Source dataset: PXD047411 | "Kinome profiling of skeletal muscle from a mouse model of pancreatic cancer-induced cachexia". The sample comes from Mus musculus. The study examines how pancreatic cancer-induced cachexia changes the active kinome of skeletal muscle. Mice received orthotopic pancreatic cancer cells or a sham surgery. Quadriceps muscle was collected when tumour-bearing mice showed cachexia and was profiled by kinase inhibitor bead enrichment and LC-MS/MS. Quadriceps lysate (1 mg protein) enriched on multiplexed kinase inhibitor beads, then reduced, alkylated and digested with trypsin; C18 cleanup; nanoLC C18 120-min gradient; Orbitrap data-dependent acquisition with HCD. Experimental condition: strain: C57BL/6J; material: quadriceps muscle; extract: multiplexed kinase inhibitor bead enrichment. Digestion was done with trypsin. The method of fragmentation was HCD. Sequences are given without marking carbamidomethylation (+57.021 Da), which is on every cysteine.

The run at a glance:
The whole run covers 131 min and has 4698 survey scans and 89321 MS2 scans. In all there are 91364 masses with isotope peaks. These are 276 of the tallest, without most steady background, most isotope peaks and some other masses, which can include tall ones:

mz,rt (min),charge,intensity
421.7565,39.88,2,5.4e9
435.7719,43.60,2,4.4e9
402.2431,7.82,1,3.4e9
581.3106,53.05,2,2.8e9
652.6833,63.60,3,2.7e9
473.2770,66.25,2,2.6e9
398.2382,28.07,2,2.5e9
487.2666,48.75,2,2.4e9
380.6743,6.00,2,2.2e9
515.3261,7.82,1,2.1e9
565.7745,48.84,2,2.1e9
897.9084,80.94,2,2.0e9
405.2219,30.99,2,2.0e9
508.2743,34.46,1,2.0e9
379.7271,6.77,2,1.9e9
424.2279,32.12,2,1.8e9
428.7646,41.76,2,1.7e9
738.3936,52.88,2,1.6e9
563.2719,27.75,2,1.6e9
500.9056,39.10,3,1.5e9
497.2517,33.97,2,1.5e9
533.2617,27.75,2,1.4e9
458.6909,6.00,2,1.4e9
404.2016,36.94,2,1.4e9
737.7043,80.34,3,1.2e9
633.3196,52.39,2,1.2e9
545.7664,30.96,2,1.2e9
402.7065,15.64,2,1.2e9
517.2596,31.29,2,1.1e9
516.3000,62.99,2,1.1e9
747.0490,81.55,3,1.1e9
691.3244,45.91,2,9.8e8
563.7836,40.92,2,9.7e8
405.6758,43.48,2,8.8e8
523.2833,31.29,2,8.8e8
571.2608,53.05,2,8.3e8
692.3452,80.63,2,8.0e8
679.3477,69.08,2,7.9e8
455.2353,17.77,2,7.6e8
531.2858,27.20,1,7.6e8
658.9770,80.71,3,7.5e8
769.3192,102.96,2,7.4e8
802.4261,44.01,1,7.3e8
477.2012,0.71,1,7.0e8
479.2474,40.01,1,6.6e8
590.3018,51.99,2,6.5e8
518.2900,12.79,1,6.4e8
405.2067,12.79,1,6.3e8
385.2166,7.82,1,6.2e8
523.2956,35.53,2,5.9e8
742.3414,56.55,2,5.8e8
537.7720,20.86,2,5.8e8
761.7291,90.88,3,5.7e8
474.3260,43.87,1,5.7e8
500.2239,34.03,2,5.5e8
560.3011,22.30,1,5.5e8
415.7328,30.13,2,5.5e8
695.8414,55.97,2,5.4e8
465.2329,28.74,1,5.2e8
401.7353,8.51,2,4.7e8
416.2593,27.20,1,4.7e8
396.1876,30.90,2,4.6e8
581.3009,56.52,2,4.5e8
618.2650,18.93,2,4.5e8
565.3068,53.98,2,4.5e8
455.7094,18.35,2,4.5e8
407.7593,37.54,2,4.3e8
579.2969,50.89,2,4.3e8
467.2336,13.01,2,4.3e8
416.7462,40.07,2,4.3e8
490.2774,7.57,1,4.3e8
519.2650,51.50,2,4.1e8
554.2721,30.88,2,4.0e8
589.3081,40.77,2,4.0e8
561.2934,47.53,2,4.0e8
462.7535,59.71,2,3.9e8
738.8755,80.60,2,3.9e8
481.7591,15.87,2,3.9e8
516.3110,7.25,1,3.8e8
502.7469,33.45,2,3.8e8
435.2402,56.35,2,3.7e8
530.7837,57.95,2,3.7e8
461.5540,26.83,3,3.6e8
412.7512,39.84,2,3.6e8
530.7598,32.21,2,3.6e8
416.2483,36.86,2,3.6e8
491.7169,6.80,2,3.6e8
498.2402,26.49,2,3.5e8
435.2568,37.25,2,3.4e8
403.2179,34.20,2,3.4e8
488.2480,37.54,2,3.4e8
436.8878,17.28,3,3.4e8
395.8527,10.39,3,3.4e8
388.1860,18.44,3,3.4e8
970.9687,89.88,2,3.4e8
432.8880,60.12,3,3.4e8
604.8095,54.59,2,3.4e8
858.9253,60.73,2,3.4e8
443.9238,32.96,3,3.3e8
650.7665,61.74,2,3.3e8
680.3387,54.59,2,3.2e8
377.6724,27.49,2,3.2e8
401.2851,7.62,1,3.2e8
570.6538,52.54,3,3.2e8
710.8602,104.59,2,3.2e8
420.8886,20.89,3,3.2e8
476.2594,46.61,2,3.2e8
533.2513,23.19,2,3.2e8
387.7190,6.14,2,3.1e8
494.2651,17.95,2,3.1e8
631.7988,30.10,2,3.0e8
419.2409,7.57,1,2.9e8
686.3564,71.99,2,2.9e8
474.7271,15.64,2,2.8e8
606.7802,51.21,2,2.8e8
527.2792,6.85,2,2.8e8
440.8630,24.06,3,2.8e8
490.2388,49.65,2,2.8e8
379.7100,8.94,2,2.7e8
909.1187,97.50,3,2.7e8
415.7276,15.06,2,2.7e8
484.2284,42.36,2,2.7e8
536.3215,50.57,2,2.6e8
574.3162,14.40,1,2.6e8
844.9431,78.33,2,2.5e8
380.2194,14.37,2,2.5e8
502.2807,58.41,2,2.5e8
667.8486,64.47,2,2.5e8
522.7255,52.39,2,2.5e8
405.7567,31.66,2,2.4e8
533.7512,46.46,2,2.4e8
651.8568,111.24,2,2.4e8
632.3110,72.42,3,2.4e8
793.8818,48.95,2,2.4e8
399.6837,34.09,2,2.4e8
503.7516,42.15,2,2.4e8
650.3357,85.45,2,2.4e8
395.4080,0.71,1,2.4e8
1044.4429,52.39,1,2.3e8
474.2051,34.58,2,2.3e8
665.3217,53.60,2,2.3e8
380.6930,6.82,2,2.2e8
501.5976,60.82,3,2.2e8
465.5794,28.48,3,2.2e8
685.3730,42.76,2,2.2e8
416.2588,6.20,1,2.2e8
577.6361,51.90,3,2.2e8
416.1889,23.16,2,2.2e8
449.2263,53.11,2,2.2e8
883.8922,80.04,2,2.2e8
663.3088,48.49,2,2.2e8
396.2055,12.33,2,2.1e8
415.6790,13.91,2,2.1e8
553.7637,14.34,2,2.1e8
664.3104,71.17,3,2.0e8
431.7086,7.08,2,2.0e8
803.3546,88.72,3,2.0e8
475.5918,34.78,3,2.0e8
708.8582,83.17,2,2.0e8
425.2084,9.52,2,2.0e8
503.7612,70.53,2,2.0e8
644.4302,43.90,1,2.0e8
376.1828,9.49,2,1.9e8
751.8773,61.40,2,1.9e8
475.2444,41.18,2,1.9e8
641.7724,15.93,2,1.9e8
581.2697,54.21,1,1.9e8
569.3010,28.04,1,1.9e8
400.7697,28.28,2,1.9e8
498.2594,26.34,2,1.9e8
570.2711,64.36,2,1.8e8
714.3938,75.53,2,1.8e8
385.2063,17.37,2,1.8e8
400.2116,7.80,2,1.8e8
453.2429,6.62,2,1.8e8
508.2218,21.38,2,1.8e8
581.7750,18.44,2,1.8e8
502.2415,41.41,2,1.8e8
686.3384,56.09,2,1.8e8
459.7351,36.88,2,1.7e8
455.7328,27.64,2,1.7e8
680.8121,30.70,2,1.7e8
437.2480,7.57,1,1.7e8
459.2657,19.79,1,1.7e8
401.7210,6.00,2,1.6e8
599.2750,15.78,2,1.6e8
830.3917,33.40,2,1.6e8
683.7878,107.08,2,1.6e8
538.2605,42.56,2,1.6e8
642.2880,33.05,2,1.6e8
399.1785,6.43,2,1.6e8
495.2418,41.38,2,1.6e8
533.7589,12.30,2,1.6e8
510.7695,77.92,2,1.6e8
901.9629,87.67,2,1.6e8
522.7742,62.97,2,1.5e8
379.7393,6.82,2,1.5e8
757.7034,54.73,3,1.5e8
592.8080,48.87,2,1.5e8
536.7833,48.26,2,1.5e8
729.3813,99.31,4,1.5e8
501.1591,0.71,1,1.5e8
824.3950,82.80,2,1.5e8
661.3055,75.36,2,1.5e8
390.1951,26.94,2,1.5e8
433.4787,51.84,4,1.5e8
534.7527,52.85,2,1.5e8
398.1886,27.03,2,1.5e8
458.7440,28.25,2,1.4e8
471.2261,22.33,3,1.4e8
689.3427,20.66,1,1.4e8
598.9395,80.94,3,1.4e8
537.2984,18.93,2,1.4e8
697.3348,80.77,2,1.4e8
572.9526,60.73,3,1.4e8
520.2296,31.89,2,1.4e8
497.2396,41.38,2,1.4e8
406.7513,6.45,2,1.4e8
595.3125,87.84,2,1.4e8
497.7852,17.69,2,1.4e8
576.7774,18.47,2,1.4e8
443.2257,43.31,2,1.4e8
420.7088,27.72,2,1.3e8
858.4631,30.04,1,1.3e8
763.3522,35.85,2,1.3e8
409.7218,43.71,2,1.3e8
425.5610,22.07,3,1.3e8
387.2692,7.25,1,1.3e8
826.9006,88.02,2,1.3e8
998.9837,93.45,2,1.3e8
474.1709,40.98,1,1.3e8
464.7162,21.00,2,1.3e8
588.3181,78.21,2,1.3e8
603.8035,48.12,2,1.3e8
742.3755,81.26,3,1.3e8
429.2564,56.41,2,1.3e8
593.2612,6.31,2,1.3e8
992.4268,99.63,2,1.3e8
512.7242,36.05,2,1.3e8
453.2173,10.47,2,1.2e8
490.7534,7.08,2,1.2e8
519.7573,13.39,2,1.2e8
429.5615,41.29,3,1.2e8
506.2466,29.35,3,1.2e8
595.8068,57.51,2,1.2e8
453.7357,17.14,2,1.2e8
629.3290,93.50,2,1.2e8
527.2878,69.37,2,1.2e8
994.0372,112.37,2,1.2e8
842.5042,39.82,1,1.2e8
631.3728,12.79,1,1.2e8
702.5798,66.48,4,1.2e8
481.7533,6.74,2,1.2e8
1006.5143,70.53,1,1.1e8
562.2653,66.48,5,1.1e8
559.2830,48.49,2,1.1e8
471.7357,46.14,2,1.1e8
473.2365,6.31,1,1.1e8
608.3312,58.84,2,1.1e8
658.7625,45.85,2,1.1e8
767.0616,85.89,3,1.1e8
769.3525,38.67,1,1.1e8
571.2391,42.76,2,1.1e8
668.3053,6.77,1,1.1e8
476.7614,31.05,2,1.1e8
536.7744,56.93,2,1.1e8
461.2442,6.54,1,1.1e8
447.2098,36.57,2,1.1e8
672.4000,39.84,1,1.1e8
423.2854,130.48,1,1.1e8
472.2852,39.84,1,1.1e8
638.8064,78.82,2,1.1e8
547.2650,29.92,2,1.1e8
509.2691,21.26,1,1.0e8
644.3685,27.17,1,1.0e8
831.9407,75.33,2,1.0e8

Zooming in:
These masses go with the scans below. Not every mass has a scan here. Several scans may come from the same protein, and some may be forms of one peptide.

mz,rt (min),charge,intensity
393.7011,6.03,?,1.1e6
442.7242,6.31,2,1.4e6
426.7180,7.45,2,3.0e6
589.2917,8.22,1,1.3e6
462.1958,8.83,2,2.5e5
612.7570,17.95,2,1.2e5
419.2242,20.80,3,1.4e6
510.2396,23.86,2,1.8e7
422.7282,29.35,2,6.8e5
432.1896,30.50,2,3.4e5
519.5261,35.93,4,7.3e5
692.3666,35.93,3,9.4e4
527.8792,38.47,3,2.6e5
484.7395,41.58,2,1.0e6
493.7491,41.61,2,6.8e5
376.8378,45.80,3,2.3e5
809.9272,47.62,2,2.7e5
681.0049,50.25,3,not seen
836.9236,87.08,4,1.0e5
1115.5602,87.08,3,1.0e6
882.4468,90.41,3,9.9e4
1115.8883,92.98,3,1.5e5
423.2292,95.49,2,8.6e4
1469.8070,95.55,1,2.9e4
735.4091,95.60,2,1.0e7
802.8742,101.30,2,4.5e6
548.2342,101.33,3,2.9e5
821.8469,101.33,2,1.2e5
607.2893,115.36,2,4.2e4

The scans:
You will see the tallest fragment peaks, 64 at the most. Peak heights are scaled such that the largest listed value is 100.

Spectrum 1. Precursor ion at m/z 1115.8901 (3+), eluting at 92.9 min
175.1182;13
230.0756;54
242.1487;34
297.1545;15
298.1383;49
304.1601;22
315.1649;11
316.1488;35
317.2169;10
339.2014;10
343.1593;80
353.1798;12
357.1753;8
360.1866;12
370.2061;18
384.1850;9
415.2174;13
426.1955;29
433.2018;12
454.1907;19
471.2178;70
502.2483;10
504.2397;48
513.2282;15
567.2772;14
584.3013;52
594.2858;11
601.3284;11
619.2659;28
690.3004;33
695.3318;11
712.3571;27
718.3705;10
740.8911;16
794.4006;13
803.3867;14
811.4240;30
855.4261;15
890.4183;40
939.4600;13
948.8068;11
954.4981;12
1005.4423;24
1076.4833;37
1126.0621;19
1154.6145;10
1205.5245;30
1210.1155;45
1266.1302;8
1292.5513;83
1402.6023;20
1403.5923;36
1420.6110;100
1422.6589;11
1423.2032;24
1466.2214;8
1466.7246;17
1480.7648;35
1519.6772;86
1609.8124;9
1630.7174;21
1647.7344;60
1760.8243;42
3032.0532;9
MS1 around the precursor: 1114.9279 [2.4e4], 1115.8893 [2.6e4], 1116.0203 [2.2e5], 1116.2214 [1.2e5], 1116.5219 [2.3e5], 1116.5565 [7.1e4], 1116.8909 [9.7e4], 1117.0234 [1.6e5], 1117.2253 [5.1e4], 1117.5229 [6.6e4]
Peptide matches:
#1 N(+0.98)SLVSPAQEPAPLQTAMEPQTTVVHNATDGIK (prob. 80%)
#2 NSLVSPAQ(+0.98)EPAPLQTAMEPQTTVVHNATDGIK (prob. 5%)
#3 other (prob. 15%)
The fragments leave the site open.
Source protein: Calcium/calmodulin-dependent protein kinase type II subunit gamma (Camk2g, Q923T9)
Peak annotations, taking the likeliest candidate: 298.1383 -> b3-H2O, 316.1488 -> b3, 317.2169 -> y3, 415.2174 -> b4, 502.2483 -> b5, 718.3705 -> y7, 740.8911 -> y14++, 855.4261 -> y8, 954.4981 -> y9, 1126.0621 -> y21++, 1154.6145 -> y11, 1210.1155 -> y23++, 1266.1302 -> y24-NH3++, 1466.2214 -> y28++, 1466.7246 -> y28++ isotope, 1480.7648 -> y14, 1609.8124 -> y15

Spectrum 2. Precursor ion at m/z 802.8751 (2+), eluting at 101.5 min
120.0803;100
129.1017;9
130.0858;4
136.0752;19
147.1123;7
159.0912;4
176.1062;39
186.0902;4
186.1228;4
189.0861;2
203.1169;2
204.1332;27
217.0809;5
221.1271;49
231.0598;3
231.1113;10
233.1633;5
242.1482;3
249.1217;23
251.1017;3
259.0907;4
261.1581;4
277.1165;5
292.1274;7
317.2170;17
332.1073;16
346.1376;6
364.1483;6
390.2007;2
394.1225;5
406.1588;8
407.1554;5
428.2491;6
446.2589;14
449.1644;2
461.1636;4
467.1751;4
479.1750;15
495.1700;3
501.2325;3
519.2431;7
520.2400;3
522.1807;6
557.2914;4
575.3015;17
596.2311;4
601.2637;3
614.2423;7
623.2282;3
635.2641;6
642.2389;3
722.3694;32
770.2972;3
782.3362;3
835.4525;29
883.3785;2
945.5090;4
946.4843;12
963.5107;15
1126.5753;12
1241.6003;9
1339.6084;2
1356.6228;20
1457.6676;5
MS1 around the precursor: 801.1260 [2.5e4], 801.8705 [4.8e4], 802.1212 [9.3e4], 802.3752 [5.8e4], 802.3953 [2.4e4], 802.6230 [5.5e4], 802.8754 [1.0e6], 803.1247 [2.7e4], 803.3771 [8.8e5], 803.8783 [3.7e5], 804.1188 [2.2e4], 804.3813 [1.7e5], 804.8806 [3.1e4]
Peptide matches:
#1 FTDDYQLFEELGK (prob. 99%)
Source protein: Calcium/calmodulin-dependent protein kinase type II subunit gamma (Camk2g, Q923T9)
Peak annotations: 120.0803 -> F immonium, 129.1017 -> y1-H2O, 130.0858 -> y1-NH3, 136.0752 -> Y immonium, 147.1123 -> y1, 186.1228 -> y2-H2O, 189.0861 -> int. TD-CO, 204.1332 -> y2, 217.0809 -> int. TD, 221.1271 -> a2, 231.0598 -> int. DD, 231.1113 -> b2-H2O, 233.1633 -> int. LF-CO, 242.1482 -> int. QL, 249.1217 -> b2, 259.0907 -> int. EE, 261.1581 -> int. LF, 277.1165 -> int. FE, 292.1274 -> int. YQ, 317.2170 -> y3, 332.1073 -> int. TDD, 346.1376 -> b3-H2O, 364.1483 -> b3, 390.2007 -> int. LFE, 394.1225 -> int. DDY, 406.1588 -> int. FEE, 407.1554 -> int. DYQ, 428.2491 -> y4-H2O, 446.2589 -> y4, 461.1636 -> b4-H2O, 479.1750 -> b4, 495.1700 -> int. TDDY, 519.2431 -> int. LFEE, 520.2400 -> int. DYQL, 522.1807 -> int. DDYQ, 557.2914 -> y5-H2O, 575.3015 -> y5, 614.2423 -> a5, 642.2389 -> b5, 722.3694 -> y6, 770.2972 -> b6, 835.4525 -> y7, 883.3785 -> b7, 945.5090 -> y8-H2O, 946.4843 -> y8-NH3, 963.5107 -> y8, 1126.5753 -> y9, 1241.6003 -> y10, 1339.6084 -> y11-NH3, 1356.6228 -> y11, 1457.6676 -> y12

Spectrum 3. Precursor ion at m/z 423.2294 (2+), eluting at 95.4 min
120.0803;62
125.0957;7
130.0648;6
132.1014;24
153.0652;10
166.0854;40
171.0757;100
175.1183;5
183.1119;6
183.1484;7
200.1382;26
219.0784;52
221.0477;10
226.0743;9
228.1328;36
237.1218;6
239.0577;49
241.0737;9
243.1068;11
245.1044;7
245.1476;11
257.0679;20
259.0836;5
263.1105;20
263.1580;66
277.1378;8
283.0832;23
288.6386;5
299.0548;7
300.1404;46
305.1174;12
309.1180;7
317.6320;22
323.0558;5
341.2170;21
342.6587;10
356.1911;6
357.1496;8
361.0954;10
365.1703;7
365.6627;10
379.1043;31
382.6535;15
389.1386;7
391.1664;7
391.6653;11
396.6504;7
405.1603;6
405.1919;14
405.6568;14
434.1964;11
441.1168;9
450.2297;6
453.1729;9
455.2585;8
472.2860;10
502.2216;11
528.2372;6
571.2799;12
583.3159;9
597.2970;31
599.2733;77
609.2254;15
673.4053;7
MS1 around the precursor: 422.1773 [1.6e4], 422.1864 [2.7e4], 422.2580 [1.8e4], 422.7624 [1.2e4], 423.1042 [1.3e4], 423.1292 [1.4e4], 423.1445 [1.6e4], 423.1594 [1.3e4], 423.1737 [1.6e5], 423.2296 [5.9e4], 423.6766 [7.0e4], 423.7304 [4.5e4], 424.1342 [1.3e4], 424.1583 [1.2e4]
Peptide matches:
#1 NLINQML (prob. 50%)
#2 other (prob. 50%)
Source protein: Calcium/calmodulin-dependent protein kinase type II subunit gamma (Camk2g, Q923T9) (or a close relative), if the peptide is right
Peak annotations: 132.1014 -> y1, 200.1382 -> a2, 228.1328 -> b2, 341.2170 -> b3, 455.2585 -> b4, 583.3159 -> b5

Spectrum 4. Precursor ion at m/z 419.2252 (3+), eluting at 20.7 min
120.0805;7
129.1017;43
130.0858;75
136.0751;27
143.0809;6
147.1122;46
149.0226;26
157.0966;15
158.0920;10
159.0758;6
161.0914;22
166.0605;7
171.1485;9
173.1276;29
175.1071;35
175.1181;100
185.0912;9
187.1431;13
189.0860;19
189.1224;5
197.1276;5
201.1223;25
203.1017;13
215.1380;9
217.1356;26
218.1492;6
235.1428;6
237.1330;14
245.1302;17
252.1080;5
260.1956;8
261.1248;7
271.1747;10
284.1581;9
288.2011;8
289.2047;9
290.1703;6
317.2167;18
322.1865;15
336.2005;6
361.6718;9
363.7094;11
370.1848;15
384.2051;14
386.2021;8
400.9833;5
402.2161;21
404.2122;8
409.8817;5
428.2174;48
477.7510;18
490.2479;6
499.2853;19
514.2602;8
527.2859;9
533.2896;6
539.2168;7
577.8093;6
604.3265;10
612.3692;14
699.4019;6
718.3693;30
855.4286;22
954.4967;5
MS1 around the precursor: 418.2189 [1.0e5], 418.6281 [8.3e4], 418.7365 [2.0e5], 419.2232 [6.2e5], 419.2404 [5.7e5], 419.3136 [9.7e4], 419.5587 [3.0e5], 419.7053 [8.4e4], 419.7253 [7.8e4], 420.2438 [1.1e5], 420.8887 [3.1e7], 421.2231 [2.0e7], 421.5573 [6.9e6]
Peptide matches:
#1 TTVVHNATDGIK (prob. 99%)
Source protein: Calcium/calmodulin-dependent protein kinase type II subunit gamma (Camk2g, Q923T9)
Peak annotations: 129.1017 -> y1-H2O, 130.0858 -> y1-NH3, 147.1122 -> y1, 175.1071 -> a2, 185.0912 -> b2-H2O, 203.1017 -> b2, 260.1956 -> y2, 284.1581 -> b3-H2O, 317.2167 -> y3, 336.2005 -> int. VVH, 428.2174 -> y8++, 477.7510 -> y9++, 527.2859 -> y10++, 533.2896 -> y5, 577.8093 -> y11++, 604.3265 -> y6, 718.3693 -> y7, 855.4286 -> y8, 954.4967 -> y9

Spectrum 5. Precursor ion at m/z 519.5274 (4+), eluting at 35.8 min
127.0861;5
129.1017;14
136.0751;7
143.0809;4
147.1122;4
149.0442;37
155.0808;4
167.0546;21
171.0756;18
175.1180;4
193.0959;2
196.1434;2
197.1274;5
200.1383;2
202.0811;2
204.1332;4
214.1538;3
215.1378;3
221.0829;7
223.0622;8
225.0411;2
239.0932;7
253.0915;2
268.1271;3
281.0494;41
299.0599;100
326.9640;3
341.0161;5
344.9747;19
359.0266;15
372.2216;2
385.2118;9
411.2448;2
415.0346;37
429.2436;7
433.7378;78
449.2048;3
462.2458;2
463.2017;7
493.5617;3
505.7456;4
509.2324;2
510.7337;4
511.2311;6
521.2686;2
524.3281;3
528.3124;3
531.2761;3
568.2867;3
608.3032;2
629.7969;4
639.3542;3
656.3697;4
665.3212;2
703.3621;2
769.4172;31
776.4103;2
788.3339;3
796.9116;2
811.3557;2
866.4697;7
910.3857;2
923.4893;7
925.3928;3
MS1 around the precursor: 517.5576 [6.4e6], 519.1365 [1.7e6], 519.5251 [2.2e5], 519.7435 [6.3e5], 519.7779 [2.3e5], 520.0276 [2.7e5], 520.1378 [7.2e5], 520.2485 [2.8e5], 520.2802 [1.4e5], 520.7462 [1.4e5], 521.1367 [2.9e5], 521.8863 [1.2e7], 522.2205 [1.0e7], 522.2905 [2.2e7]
Peptide matches:
#1 QILESVNHIHQHDIVHR (prob. 90%)
Source protein: Calcium/calmodulin-dependent protein kinase type II subunit gamma (Camk2g, Q923T9)
Peak annotations: 175.1180 -> y1, 214.1538 -> a2, 411.2448 -> y3, 521.2686 -> y8++, 524.3281 -> y4, 531.2761 -> y13+++, 639.3542 -> y5, 703.3621 -> y11++, 776.4103 -> y6

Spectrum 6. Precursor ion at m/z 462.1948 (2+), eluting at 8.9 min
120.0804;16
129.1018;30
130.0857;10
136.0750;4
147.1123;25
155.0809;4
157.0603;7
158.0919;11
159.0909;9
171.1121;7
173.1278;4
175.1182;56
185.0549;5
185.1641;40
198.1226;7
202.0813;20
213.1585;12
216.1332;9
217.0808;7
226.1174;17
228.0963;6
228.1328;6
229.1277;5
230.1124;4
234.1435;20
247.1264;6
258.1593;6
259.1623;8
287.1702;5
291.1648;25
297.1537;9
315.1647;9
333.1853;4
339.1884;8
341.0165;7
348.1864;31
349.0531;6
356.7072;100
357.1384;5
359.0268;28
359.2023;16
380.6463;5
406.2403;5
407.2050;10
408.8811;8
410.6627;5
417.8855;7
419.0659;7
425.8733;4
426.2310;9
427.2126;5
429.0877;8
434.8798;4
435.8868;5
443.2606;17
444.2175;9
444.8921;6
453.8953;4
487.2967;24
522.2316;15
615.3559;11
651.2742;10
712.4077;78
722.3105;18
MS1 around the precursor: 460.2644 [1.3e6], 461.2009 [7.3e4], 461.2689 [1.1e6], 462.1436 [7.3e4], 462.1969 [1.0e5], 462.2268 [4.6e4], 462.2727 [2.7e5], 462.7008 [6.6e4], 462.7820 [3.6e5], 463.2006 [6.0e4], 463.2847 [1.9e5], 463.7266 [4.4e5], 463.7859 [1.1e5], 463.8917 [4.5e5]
Peptide matches:
#1 SNAEDTMR (prob. 99%)
Source protein: Plectin (Plec, Q9QXS1)
Peak annotations: 158.0919 -> y1-NH3, 175.1182 -> y1, 185.0549 -> b2-NH3, 202.0813 -> b2, 407.2050 -> y3, 522.2316 -> y4, 651.2742 -> y5, 722.3105 -> y6

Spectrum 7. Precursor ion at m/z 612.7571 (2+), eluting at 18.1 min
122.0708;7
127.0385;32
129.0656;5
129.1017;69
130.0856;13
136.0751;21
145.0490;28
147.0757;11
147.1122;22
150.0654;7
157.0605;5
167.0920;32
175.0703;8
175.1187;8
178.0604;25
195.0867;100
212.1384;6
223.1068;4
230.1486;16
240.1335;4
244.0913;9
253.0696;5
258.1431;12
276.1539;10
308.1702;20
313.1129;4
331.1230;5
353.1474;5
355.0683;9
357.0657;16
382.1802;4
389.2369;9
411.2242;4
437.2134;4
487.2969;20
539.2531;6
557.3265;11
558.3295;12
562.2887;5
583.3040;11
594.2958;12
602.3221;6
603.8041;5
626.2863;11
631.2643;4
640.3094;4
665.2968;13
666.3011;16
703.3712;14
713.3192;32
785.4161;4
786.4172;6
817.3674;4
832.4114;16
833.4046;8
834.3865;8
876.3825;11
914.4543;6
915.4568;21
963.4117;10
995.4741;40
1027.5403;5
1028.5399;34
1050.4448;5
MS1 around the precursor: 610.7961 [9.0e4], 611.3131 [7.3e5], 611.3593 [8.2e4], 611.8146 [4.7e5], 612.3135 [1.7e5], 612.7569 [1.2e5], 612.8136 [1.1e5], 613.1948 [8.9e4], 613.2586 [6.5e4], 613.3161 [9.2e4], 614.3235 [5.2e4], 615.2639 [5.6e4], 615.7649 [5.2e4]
Peptide matches:
#1 SSSSYSSSGYGR (prob. 99%)
Source protein: Plectin (Plec, Q9QXS1)
Peak annotations: 136.0751 -> Y immonium, 147.0757 -> a2, 157.0605 -> b2-H2O, 175.0703 -> b2, 175.1187 -> y1, 244.0913 -> b3-H2O, 331.1230 -> b4-H2O, 539.2531 -> y5, 626.2863 -> y6, 713.3192 -> y7, 876.3825 -> y8, 963.4117 -> y9, 1050.4448 -> y10

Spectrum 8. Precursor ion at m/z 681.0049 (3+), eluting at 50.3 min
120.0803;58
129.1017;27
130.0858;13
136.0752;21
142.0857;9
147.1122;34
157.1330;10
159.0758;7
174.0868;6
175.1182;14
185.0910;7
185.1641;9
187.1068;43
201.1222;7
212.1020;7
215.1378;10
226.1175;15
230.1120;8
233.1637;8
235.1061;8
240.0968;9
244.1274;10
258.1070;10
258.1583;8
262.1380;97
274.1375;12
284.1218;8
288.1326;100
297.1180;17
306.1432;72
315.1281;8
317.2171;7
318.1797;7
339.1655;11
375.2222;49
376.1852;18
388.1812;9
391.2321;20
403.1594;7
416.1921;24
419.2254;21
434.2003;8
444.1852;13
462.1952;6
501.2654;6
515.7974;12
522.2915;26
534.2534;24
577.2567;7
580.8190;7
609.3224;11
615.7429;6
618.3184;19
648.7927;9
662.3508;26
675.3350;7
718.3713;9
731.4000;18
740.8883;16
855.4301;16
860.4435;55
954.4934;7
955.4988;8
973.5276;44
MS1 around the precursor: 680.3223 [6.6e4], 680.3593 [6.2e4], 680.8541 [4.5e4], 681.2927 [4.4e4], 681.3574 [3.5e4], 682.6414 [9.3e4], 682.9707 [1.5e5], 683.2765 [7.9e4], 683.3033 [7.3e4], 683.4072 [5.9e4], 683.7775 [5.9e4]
Against scan 4, this peptide measures about 785.34 Da heavier. Recurring here: that scan's y1, y3, y7, y8 and y9.
Peptide matches:
#1 QTAMEPQTTVVHNATDGIK (prob. 90%)
Source protein: Calcium/calmodulin-dependent protein kinase type II subunit gamma (Camk2g, Q923T9)
Peak annotations: 129.1017 -> y1-H2O, 130.0858 -> y1-NH3, 147.1122 -> y1, 212.1020 -> b2-H2O, 230.1120 -> b2, 284.1218 -> b3-NH3, 317.2171 -> y3, 675.3350 -> p-NH3+++, 718.3713 -> y7, 740.8883 -> y14++, 855.4301 -> y8, 954.4934 -> y9, 955.4988 -> y9 isotope

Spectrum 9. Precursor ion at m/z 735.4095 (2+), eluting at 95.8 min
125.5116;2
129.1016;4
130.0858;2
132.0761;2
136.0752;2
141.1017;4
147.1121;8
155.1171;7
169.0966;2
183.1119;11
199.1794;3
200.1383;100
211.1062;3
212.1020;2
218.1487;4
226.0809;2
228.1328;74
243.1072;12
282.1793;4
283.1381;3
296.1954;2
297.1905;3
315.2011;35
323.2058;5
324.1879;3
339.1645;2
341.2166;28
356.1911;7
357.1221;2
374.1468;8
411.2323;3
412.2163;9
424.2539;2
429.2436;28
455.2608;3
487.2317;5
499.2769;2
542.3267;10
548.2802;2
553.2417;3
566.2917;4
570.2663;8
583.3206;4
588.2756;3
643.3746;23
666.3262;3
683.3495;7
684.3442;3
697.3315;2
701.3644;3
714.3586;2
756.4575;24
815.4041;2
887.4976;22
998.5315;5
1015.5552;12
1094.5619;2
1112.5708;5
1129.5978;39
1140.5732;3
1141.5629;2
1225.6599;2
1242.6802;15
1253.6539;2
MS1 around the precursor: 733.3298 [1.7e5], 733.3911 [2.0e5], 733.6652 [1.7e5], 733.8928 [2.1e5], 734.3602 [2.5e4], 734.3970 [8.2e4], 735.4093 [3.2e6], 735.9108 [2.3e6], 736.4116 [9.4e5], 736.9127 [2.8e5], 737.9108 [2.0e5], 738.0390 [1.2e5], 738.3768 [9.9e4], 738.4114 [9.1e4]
Peptide matches:
#1 NLINQMLTINPAK (prob. 99%)
Source protein: Calcium/calmodulin-dependent protein kinase type II subunit gamma (Camk2g, Q923T9) (or a close relative)
Peak annotations: 129.1016 -> y1-H2O, 130.0858 -> y1-NH3, 141.1017 -> int. PA-CO, 147.1121 -> y1, 169.0966 -> int. PA, 200.1383 -> a2, 211.1062 -> b2-NH3, 212.1020 -> int. NP, 218.1487 -> y2, 228.1328 -> b2, 243.1072 -> int. NQ, 283.1381 -> int. NPA, 297.1905 -> y3-H2O, 315.2011 -> y3, 323.2058 -> b3-H2O, 324.1879 -> b3-NH3, 341.2166 -> b3, 356.1911 -> int. INQ, 374.1468 -> int. NQM, 411.2323 -> y4-H2O, 412.2163 -> y4-NH3, 429.2436 -> y4, 455.2608 -> b4, 487.2317 -> int. INQM, 499.2769 -> y9-H2O++, 542.3267 -> y5, 566.2917 -> b5-NH3, 583.3206 -> b5, 643.3746 -> y6, 697.3315 -> b6-NH3, 714.3586 -> b6, 756.4575 -> y7, 887.4976 -> y8, 998.5315 -> y9-NH3, 1015.5552 -> y9, 1112.5708 -> y10-NH3, 1129.5978 -> y10, 1225.6599 -> y11-NH3, 1242.6802 -> y11

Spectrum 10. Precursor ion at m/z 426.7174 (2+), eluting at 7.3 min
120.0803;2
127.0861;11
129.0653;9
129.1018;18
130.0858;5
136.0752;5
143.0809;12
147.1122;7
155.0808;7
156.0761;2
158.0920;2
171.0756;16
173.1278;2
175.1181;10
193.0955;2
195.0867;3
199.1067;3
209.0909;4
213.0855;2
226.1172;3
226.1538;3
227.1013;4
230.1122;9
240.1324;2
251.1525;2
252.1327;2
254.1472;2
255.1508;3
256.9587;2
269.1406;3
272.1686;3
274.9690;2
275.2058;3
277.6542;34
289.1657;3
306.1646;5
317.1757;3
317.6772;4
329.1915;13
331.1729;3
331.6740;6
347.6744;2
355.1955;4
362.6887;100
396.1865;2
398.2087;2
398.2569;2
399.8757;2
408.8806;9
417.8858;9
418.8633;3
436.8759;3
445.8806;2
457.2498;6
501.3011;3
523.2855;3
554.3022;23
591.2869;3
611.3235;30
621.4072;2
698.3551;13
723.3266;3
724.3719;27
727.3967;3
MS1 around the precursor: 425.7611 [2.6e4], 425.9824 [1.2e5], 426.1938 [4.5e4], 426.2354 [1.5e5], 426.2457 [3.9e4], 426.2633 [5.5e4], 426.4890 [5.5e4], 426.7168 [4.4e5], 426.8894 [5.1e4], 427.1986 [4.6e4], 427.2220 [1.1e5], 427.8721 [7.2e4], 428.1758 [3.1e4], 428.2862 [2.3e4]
Peptide matches:
#1 GPPGSQGPR (prob. 90%)
Source protein: Collagen alpha-2(V) chain (Col5a2, Q3U962)
Peak annotations: 127.0861 -> a2, 155.0808 -> b2, 158.0920 -> y1-NH3, 175.1181 -> y1, 252.1327 -> b3, 272.1686 -> y2, 329.1915 -> y3, 396.1865 -> b5, 398.2087 -> y8++, 457.2498 -> y4, 698.3551 -> y7

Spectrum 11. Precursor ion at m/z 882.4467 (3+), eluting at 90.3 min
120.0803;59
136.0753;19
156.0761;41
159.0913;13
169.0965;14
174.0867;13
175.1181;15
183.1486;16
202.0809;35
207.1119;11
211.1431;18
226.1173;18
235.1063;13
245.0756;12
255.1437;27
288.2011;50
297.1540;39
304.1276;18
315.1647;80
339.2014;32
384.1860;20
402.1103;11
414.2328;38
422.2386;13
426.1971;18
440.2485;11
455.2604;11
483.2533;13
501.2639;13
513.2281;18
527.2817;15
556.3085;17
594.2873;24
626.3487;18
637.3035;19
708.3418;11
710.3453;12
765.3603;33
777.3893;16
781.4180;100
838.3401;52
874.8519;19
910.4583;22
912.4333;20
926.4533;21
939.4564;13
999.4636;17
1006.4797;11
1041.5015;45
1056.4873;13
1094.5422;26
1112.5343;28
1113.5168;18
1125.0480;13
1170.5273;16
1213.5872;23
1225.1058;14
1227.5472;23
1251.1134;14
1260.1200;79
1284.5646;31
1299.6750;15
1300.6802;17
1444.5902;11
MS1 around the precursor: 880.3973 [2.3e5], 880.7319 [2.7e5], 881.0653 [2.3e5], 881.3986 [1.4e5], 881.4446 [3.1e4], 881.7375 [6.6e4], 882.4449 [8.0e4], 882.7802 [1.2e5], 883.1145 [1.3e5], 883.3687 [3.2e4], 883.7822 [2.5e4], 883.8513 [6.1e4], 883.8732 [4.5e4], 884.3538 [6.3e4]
Peptide matches:
#1 NSLVSPAQEPAPLQTAMEPQTTVVH (prob. 99%)
Source protein: Calcium/calmodulin-dependent protein kinase type II subunit gamma (Camk2g, Q923T9)
Peak annotations: 156.0761 -> y1, 174.0867 -> a2, 202.0809 -> b2, 255.1437 -> y2, 297.1540 -> b3-H2O, 315.1647 -> b3, 339.2014 -> int. PLQ, 384.1860 -> int. SPAQ, 414.2328 -> b4, 426.1971 -> int. PAQE, 440.2485 -> int. PLQT, 455.2604 -> y4, 483.2533 -> b5-H2O, 501.2639 -> b5, 527.2817 -> int. PQTTV, 556.3085 -> y5, 594.2873 -> int. PAQEPA, 626.3487 -> int. PQTTVV, 781.4180 -> y7, 910.4583 -> y8, 926.4533 -> b9, 1006.4797 -> b10-NH3, 1041.5015 -> y9, 1094.5422 -> b11, 1112.5343 -> y10, 1213.5872 -> y11

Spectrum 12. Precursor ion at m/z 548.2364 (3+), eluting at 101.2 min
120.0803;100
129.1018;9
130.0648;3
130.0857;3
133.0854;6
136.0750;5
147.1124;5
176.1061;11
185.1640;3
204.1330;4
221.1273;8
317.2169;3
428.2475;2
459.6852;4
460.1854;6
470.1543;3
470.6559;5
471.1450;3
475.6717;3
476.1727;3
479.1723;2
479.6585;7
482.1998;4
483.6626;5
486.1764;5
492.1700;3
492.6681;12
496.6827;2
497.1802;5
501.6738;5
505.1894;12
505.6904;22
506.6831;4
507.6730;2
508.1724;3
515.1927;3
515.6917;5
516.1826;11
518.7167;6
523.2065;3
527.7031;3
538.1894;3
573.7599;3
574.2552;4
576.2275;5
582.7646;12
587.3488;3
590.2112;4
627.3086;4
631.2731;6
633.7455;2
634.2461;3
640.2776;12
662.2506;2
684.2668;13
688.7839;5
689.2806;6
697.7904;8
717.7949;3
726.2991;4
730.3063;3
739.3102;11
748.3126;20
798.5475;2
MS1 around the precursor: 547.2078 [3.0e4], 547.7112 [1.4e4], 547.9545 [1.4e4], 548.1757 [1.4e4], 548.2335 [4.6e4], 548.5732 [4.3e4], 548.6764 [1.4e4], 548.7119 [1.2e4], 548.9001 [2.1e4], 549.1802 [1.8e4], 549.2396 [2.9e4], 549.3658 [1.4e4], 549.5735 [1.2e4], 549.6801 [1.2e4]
Compared with scan 2, the neutral mass is about 37.95 Da heavier. Recurring here: that scan's b4, y1, y2 and y3.
Peptide matches:
#1 FTDDYQLFEELGK plus a potassium ion in place of a proton (+37.956 Da), site not determined (prob. 90%)
Source protein: Calcium/calmodulin-dependent protein kinase type II subunit gamma (Camk2g, Q923T9)
Peak annotations: 120.0803 -> F immonium, 129.1018 -> y1-H2O, 130.0857 -> y1-NH3, 136.0750 -> Y immonium, 147.1124 -> y1, 204.1330 -> y2, 221.1273 -> a2, 317.2169 -> y3, 428.2475 -> y4-H2O, 479.1723 -> b4, 573.7599 -> y9-H2O++, 574.2552 -> y9-NH3++, 582.7646 -> y9++, 631.2731 -> y10-H2O++, 640.2776 -> y10++, 688.7839 -> y11-H2O++, 689.2806 -> y11-NH3++, 697.7904 -> y11++, 739.3102 -> y12-H2O++, 748.3126 -> y12++

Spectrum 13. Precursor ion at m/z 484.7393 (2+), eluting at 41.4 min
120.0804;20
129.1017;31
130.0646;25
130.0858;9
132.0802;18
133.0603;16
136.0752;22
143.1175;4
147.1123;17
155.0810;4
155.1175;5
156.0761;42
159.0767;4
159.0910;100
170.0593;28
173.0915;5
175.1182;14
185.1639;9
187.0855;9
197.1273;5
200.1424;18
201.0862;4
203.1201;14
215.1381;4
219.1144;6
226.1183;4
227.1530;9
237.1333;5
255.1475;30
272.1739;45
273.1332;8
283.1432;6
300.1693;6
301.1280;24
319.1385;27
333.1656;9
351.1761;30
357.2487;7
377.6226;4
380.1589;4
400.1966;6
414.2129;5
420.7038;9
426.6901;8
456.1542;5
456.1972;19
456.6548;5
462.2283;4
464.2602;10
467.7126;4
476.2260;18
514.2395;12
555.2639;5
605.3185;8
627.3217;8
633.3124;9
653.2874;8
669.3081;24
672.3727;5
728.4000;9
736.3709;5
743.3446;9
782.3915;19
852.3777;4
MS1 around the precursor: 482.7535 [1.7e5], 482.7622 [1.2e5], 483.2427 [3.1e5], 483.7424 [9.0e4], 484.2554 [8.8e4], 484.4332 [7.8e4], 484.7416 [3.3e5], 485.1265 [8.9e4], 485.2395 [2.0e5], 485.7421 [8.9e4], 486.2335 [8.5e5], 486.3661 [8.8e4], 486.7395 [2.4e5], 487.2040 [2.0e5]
Peptide matches:
#1 WLNVHYH (prob. 99%)
Source protein: Calcium/calmodulin-dependent protein kinase type II subunit gamma (Camk2g, Q923T9)
Peak annotations: 136.0752 -> Y immonium, 156.0761 -> y1, 159.0910 -> W immonium, 272.1739 -> a2, 300.1693 -> b2, 301.1280 -> y2-H2O, 319.1385 -> y2, 351.1761 -> int. NVH, 400.1966 -> int. VHY, 414.2129 -> b3, 456.1972 -> y3, 464.2602 -> int. LNVH, 476.2260 -> p-NH3++, 514.2395 -> int. NVHY, 555.2639 -> y4, 633.3124 -> b5-NH3, 669.3081 -> y5, 782.3915 -> y6

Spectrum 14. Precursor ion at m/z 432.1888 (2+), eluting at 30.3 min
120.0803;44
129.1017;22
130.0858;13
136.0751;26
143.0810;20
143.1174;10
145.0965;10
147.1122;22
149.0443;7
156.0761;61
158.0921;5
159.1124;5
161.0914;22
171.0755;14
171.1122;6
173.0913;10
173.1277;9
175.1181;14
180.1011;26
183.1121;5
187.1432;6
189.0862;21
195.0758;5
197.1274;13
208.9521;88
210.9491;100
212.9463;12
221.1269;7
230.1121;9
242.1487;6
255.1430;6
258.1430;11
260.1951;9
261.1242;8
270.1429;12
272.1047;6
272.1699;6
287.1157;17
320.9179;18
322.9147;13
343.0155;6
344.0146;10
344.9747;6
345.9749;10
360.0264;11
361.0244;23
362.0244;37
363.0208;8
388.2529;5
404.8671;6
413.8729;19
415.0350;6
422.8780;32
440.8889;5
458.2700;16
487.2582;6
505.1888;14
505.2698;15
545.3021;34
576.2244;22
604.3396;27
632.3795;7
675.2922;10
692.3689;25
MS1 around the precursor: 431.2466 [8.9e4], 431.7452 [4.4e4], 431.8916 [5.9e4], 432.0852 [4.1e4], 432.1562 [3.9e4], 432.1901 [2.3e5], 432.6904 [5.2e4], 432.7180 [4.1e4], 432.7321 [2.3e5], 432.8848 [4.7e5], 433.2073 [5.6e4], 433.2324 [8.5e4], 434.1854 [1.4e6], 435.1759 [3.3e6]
Peptide matches:
#1 STVASMMH (prob. 99%)
Source protein: Calcium/calmodulin-dependent protein kinase type II subunit gamma (Camk2g, Q923T9) (or a close relative)
Peak annotations: 156.0761 -> y1, 161.0914 -> a2, 171.0755 -> b2-H2O, 189.0862 -> b2, 270.1429 -> b3-H2O, 287.1157 -> y2, 505.1888 -> y4, 576.2244 -> y5, 675.2922 -> y6

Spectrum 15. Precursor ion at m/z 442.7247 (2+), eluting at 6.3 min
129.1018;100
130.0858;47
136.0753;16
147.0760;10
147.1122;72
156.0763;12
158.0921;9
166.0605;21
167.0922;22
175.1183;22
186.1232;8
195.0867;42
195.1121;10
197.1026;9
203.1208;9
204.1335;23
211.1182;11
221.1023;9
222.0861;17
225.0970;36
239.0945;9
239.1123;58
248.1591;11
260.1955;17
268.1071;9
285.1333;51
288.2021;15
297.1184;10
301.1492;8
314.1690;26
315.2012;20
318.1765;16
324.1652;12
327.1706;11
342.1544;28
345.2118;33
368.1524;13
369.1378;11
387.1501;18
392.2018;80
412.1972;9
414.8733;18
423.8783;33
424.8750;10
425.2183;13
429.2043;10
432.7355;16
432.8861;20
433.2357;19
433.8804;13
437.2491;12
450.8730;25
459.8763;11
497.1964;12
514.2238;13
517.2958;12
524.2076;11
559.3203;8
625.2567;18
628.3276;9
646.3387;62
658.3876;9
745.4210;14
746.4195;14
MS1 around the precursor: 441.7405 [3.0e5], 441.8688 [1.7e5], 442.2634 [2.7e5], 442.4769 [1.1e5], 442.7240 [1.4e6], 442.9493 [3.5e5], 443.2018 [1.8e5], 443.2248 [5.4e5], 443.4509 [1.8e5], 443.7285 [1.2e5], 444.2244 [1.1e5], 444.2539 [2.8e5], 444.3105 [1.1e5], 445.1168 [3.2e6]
Peptide matches:
#1 THEEQLK (prob. 99%)
Source protein: Plectin (Plec, Q9QXS1)
Peak annotations: 129.1018 -> y1-H2O, 130.0858 -> y1-NH3, 147.1122 -> y1, 211.1182 -> a2, 221.1023 -> b2-H2O, 239.1123 -> b2, 260.1955 -> y2, 368.1524 -> b3, 369.1378 -> int. EEQ-H2O, 387.1501 -> int. EEQ, 392.2018 -> y6++, 497.1964 -> b4, 517.2958 -> y4, 524.2076 -> int. HEEQ, 625.2567 -> b5, 628.3276 -> y5-H2O, 646.3387 -> y5

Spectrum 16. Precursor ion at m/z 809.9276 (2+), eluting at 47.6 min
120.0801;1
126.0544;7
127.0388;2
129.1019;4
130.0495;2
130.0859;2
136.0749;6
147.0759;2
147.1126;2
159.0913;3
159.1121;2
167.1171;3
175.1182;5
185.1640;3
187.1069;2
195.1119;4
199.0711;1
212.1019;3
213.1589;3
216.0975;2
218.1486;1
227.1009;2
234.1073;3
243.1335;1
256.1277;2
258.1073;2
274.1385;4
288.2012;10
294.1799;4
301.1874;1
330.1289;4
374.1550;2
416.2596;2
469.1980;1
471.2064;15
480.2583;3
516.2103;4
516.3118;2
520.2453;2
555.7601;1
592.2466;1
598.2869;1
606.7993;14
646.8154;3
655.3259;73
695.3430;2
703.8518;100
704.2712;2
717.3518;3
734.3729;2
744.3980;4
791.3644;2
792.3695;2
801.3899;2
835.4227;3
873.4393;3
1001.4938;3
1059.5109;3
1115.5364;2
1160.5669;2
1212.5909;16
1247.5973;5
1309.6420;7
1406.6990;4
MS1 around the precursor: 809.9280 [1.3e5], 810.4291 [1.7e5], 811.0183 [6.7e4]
Peptide matches:
#1 LVPPPNQEAQEAVAR (prob. 99%)
Source protein: Plectin (Plec, Q9QXS1)
Peak annotations: 167.1171 -> int. PP-CO, 175.1182 -> y1, 185.1640 -> a2, 195.1119 -> int. PP, 212.1019 -> int. PN, 213.1589 -> b2, 258.1073 -> int. QE, 294.1799 -> int. VPP, 416.2596 -> y4, 598.2869 -> y11-NH3++, 606.7993 -> y11++, 646.8154 -> y12-NH3++, 655.3259 -> y12++, 695.3430 -> y13-NH3++, 703.8518 -> y13++, 744.3980 -> y7, 873.4393 -> y8, 1001.4938 -> y9, 1115.5364 -> y10, 1212.5909 -> y11, 1309.6420 -> y12, 1406.6990 -> y13

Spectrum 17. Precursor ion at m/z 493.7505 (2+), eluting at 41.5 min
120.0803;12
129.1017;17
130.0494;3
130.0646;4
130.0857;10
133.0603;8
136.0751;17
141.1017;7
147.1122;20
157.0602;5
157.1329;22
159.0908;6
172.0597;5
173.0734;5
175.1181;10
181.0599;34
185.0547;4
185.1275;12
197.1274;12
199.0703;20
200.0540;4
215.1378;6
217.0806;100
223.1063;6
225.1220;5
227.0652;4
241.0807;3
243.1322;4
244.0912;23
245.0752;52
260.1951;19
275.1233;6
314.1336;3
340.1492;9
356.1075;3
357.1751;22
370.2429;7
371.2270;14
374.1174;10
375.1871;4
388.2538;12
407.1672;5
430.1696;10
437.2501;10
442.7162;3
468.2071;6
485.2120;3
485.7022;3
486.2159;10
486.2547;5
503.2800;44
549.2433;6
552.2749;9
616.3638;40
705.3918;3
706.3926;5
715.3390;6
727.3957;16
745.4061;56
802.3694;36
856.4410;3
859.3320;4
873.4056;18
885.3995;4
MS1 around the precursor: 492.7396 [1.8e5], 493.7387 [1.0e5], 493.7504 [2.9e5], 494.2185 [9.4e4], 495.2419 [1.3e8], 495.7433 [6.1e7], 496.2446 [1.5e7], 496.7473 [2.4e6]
Peptide matches:
#1 LASYDYVR (prob. 95%)
Source protein: Plectin (Plec, Q9QXS1)
Peak annotations: 136.0751 -> Y immonium, 157.1329 -> a2, 175.1181 -> y1, 185.1275 -> b2, 437.2501 -> y3, 552.2749 -> y4, 715.3390 -> y5, 802.3694 -> y6, 873.4056 -> y7

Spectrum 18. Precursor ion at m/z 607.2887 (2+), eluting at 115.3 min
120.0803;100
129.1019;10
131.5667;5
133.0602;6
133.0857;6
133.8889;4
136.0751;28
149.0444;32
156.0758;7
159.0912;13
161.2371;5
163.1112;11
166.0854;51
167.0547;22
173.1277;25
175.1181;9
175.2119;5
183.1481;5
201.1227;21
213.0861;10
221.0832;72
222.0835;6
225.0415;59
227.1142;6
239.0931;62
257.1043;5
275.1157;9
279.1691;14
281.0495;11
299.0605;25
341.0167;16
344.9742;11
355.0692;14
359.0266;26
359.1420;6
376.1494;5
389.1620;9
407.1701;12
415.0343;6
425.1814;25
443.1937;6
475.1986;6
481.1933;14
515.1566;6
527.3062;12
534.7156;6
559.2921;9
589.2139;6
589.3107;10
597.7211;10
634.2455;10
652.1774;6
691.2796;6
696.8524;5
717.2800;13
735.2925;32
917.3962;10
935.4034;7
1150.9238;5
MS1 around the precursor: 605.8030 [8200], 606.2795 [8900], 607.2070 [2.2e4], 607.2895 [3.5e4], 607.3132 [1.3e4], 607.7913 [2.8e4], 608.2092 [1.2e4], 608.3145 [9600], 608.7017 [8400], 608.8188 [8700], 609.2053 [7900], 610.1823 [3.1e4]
Peptide matches:
#1 DPYSGNTISLF (prob. 99%)
Source protein: Plectin (Plec, Q9QXS1)
Peak annotations: 120.0803 -> F immonium, 136.0751 -> Y immonium, 166.0854 -> y1, 213.0861 -> b2, 279.1691 -> y2, 376.1494 -> b3, 634.2455 -> b6, 717.2800 -> b7-H2O, 735.2925 -> b7, 917.3962 -> b9-H2O, 935.4034 -> b9

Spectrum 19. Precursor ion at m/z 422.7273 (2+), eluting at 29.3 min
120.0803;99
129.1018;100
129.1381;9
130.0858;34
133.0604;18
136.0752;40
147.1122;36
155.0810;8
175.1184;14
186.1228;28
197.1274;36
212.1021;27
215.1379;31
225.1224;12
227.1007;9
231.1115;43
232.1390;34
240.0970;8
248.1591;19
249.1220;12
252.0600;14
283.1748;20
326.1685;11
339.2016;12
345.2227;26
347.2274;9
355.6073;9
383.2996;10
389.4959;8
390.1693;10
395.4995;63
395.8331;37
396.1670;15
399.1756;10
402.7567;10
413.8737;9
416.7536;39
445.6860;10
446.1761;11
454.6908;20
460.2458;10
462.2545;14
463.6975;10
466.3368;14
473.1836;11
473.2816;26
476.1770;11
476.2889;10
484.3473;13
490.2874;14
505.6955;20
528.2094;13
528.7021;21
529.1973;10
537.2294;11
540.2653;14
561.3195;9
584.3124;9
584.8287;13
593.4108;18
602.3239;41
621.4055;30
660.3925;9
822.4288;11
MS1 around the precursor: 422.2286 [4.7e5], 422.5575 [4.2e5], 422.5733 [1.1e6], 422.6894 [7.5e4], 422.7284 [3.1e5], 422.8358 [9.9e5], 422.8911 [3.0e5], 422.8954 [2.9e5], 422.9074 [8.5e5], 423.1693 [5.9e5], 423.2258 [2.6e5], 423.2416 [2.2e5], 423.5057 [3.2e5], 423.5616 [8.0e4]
Peptide matches:
#1 ELEQLGR (prob. 90%)
Source protein: Plectin (Plec, Q9QXS1)
Peak annotations: 175.1184 -> y1, 215.1379 -> a2, 225.1224 -> b2-H2O, 232.1390 -> y2, 345.2227 -> y3, 473.2816 -> y4, 584.3124 -> y5-H2O, 602.3239 -> y5

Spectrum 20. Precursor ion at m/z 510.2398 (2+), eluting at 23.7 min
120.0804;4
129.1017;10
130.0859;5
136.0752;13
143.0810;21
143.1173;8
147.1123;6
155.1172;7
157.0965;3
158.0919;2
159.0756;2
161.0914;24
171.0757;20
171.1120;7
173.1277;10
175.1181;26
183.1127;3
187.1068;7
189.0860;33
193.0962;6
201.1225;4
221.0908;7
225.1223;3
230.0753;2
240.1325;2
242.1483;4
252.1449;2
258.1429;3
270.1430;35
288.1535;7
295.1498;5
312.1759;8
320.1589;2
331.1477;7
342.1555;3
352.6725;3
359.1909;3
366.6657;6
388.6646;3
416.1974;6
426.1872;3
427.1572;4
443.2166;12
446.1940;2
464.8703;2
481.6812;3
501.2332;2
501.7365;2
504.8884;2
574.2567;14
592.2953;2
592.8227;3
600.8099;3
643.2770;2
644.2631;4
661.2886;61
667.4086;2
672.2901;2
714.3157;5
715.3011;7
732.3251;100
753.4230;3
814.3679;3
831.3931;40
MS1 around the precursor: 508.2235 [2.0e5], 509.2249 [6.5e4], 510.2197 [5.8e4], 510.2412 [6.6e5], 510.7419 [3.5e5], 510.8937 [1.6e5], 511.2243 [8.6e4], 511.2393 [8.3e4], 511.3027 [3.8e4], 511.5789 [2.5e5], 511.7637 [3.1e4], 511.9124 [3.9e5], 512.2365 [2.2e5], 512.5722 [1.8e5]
Relative to scan 14, this peptide measures about 156.10 Da heavier. The peaks in common include scan 14's b2. Shifted by that mass: scan 14's y1 to 312.1759 (y2 here), y2 to 443.2166 (y3 here), y4 to 661.2886 (y5 here), y5 to 732.3251 (y6 here), y6 to 831.3931 (y7 here).
Peptide matches:
#1 STVASMMHR (prob. 99%)
Source protein: Calcium/calmodulin-dependent protein kinase type II subunit gamma (Camk2g, Q923T9) (or a close relative)
Peak annotations: 143.1173 -> int. VA-CO, 158.0919 -> y1-NH3, 159.0756 -> int. AS, 161.0914 -> a2, 171.0757 -> b2-H2O, 171.1120 -> int. VA, 173.1277 -> int. TV-CO, 175.1181 -> y1, 183.1127 -> int. TV-H2O, 189.0860 -> b2, 201.1225 -> int. TV, 240.1325 -> int. VAS-H2O, 258.1429 -> int. VAS, 270.1430 -> b3-H2O, 288.1535 -> b3, 295.1498 -> y2-NH3, 312.1759 -> y2, 331.1477 -> y5++, 359.1909 -> b4, 366.6657 -> y6++, 416.1974 -> y7++, 426.1872 -> y3-NH3, 443.2166 -> y3, 501.2332 -> p-H2O++, 501.7365 -> p-H2O++ isotope, 574.2567 -> y4, 643.2770 -> y5-H2O, 644.2631 -> y5-NH3, 661.2886 -> y5, 714.3157 -> y6-H2O, 715.3011 -> y6-NH3, 732.3251 -> y6, 814.3679 -> y7-NH3, 831.3931 -> y7

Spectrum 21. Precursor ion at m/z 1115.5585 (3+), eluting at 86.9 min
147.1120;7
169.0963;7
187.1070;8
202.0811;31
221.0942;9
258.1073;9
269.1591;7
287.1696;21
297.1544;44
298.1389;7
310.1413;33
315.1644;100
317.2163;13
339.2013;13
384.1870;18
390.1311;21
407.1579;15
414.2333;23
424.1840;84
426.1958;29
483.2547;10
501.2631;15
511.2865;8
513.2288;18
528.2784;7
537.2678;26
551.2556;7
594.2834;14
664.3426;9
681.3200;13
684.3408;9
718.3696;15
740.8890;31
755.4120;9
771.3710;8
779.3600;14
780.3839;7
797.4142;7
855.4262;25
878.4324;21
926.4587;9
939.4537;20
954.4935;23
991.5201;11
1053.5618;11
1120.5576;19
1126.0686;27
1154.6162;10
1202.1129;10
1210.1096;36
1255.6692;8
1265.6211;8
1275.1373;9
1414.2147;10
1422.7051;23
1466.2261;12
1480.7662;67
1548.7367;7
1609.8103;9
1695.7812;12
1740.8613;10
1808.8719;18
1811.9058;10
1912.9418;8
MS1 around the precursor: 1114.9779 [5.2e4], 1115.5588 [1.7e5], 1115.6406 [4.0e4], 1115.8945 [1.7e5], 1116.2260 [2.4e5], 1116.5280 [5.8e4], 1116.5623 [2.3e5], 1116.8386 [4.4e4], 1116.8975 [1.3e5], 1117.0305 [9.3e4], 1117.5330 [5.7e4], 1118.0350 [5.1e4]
Relative to scan 11, the neutral mass is about 699.34 Da heavier. The peaks in common include that scan's b2, b3, b4, b5 and b9. Moved by the same mass: that scan's y1 to 855.4262 (y8 here), y2 to 954.4935 (y9 here), y4 to 1154.6162 (y11 here), y5 to 1255.6692 (y12 here), y7 to 1480.7662 (y14 here).
Peptide matches:
#1 NSLVSPAQEPAPLQTAMEPQTTVVHNATDGIK (prob. 99%)
Source protein: Calcium/calmodulin-dependent protein kinase type II subunit gamma (Camk2g, Q923T9)
Peak annotations: 147.1120 -> y1, 169.0963 -> int. PA, 187.1070 -> int. VS, 202.0811 -> b2, 258.1073 -> int. QE, 287.1696 -> a3, 297.1544 -> b3-H2O, 298.1389 -> b3-NH3, 315.1644 -> b3, 317.2163 -> y3, 339.2013 -> int. PLQ, 384.1870 -> int. SPAQ, 414.2333 -> b4, 426.1958 -> int. PAQE, 483.2547 -> b5-H2O, 501.2631 -> b5, 511.2865 -> int. PLQTA, 594.2834 -> int. PAQEPA, 718.3696 -> y7, 740.8890 -> y14++, 780.3839 -> b8-NH3, 797.4142 -> b8, 855.4262 -> y8, 926.4587 -> b9, 954.4935 -> y9, 1053.5618 -> y10, 1126.0686 -> y21++, 1154.6162 -> y11, 1210.1096 -> y23++, 1255.6692 -> y12, 1265.6211 -> y24-H2O++, 1422.7051 -> y27++, 1466.2261 -> y28++, 1480.7662 -> y14, 1609.8103 -> y15, 1740.8613 -> y16, 1811.9058 -> y17, 1912.9418 -> y18

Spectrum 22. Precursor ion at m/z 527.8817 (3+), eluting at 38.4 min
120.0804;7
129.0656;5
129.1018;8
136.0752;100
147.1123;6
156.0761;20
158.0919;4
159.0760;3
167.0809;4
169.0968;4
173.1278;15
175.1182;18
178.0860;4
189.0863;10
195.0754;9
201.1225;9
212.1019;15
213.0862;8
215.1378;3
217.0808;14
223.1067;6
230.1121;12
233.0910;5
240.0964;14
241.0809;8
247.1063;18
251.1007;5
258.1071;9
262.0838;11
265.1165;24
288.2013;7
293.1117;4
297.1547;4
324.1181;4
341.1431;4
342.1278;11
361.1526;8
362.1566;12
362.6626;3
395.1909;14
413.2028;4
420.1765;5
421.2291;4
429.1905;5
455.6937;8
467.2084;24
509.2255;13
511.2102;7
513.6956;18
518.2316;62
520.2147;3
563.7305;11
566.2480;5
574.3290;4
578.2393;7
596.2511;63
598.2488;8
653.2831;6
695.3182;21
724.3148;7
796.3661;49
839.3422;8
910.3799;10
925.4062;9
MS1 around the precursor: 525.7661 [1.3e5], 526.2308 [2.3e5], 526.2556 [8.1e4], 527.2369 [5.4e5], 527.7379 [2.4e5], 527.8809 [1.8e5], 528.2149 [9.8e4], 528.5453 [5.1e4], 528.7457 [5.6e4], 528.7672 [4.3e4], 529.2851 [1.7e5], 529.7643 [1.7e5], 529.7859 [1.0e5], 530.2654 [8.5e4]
Peptide matches:
#1 EYYSEADASHCIH (prob. 99%)
Source protein: Calcium/calmodulin-dependent protein kinase type II subunit gamma (Camk2g, Q923T9)
Peak annotations: 136.0752 -> Y immonium, 156.0761 -> y1, 258.1071 -> int. ADA, 265.1165 -> a2, 293.1117 -> b2, 362.6626 -> y6++, 420.1765 -> y7++, 429.1905 -> y3, 455.6937 -> y8++, 511.2102 -> y9-H2O++, 520.2147 -> y9++, 563.7305 -> y10++, 566.2480 -> y4, 653.2831 -> y5, 724.3148 -> y6, 839.3422 -> y7, 910.3799 -> y8

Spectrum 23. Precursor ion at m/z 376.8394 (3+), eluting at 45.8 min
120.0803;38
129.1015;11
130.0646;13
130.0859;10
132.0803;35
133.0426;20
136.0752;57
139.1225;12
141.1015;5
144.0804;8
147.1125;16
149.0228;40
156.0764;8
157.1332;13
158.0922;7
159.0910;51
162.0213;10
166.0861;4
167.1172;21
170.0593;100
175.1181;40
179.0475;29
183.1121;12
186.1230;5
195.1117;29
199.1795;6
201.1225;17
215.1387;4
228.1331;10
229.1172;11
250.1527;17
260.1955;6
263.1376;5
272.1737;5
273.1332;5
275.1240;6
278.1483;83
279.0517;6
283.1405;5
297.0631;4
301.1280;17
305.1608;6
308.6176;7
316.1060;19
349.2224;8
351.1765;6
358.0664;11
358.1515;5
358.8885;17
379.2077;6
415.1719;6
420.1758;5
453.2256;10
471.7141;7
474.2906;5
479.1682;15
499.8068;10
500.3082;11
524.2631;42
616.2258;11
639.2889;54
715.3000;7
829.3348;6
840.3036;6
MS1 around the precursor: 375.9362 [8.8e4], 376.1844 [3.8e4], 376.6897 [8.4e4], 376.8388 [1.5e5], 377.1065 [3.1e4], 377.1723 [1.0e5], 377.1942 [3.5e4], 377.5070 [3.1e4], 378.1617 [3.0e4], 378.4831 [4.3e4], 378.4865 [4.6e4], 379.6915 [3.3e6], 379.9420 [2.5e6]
Relative to scan 13, this peptide measures about 160.03 Da heavier. Shifted by that mass: that scan's y1 to 316.1060 (y2 here), y2 to 479.1682 (y3 here), y3 to 616.2258 (y4 here), y4 to 715.3000 (y5 here), y5 to 829.3348 (y6 here).
Peptide matches:
#1 WLNVHYHC (prob. 99%)
Source protein: Calcium/calmodulin-dependent protein kinase type II subunit gamma (Camk2g, Q923T9)
Peak annotations: 133.0426 -> C(cam) immonium, 136.0752 -> Y immonium, 159.0910 -> W immonium, 179.0475 -> y1, 272.1737 -> a2, 308.6176 -> y4++, 316.1060 -> y2, 351.1765 -> int. NVH, 358.1515 -> y5++, 415.1719 -> y6++, 471.7141 -> y7++, 479.1682 -> y3, 616.2258 -> y4, 715.3000 -> y5, 829.3348 -> y6

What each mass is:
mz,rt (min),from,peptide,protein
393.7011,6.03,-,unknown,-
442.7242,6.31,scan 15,THEEQLK,Plec
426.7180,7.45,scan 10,GPPGSQGPR,Col5a2
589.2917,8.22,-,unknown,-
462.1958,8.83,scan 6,SNAEDTMR,Plec
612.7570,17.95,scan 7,SSSSYSSSGYGR,Plec
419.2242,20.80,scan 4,TTVVHNATDGIK,Camk2g
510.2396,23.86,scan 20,STVASMMHR,Camk2g (or a close relative)
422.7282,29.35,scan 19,ELEQLGR,Plec
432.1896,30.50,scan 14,STVASMMH,Camk2g (or a close relative)
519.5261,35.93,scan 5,QILESVNHIHQHDIVHR,Camk2g
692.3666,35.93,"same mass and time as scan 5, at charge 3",QILESVNHIHQHDIVHR,Camk2g
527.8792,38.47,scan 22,EYYSEADASHCIH,Camk2g
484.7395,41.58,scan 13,WLNVHYH,Camk2g
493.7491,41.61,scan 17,LASYDYVR,Plec
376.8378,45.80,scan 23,WLNVHYHC,Camk2g
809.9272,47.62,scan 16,LVPPPNQEAQEAVAR,Plec
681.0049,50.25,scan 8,QTAMEPQTTVVHNATDGIK,Camk2g
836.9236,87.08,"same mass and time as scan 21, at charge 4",NSLVSPAQEPAPLQTAMEPQTTVVHNATDGIK,Camk2g
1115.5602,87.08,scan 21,NSLVSPAQEPAPLQTAMEPQTTVVHNATDGIK,Camk2g
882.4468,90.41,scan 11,NSLVSPAQEPAPLQTAMEPQTTVVH,Camk2g
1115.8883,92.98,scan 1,N(+0.98)SLVSPAQEPAPLQTAMEPQTTVVHNATDGIK (site uncertain),Camk2g
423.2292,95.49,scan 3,NLINQML (uncertain),"Camk2g (or a close relative), if the peptide is right"
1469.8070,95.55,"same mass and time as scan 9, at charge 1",NLINQMLTINPAK,Camk2g (or a close relative)
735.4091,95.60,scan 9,NLINQMLTINPAK,Camk2g (or a close relative)
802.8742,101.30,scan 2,FTDDYQLFEELGK,Camk2g
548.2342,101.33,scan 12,FTDDYQLFEELGK + a potassium ion in place of a proton (+37.956 Da) (site open),Camk2g
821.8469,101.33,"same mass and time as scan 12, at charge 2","FTDDYQLFEELGK, carrying a potassium ion in place of a proton (+37.956 Da) at an undetermined site",Camk2g
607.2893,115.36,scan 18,DPYSGNTISLF,Plec

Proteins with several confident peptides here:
- Scans 1, 2, 4, 5, 8, 9, 11, 12, 13, 14, 20, 21, 22 and 23: 12 peptides of Calcium/calmodulin-dependent protein kinase type II subunit gamma (Camk2g, Q923T9). These scans cover residues 10-22, 106-135, 247-259, 276-284, 348-379 and 513-520 of its 529 residues. 3 of the peptides could also come from a close relative. Scan 3 may belong here too.
- Scans 6, 7, 15, 16, 17, 18 and 19: 7 peptides of Plectin (Plec, Q9QXS1). These scans cover residues 1002-1016, 1252-1258, 1346-1352, 2098-2105, 3582-3592, 3781-3788 and 4662-4673 of its 4691 residues.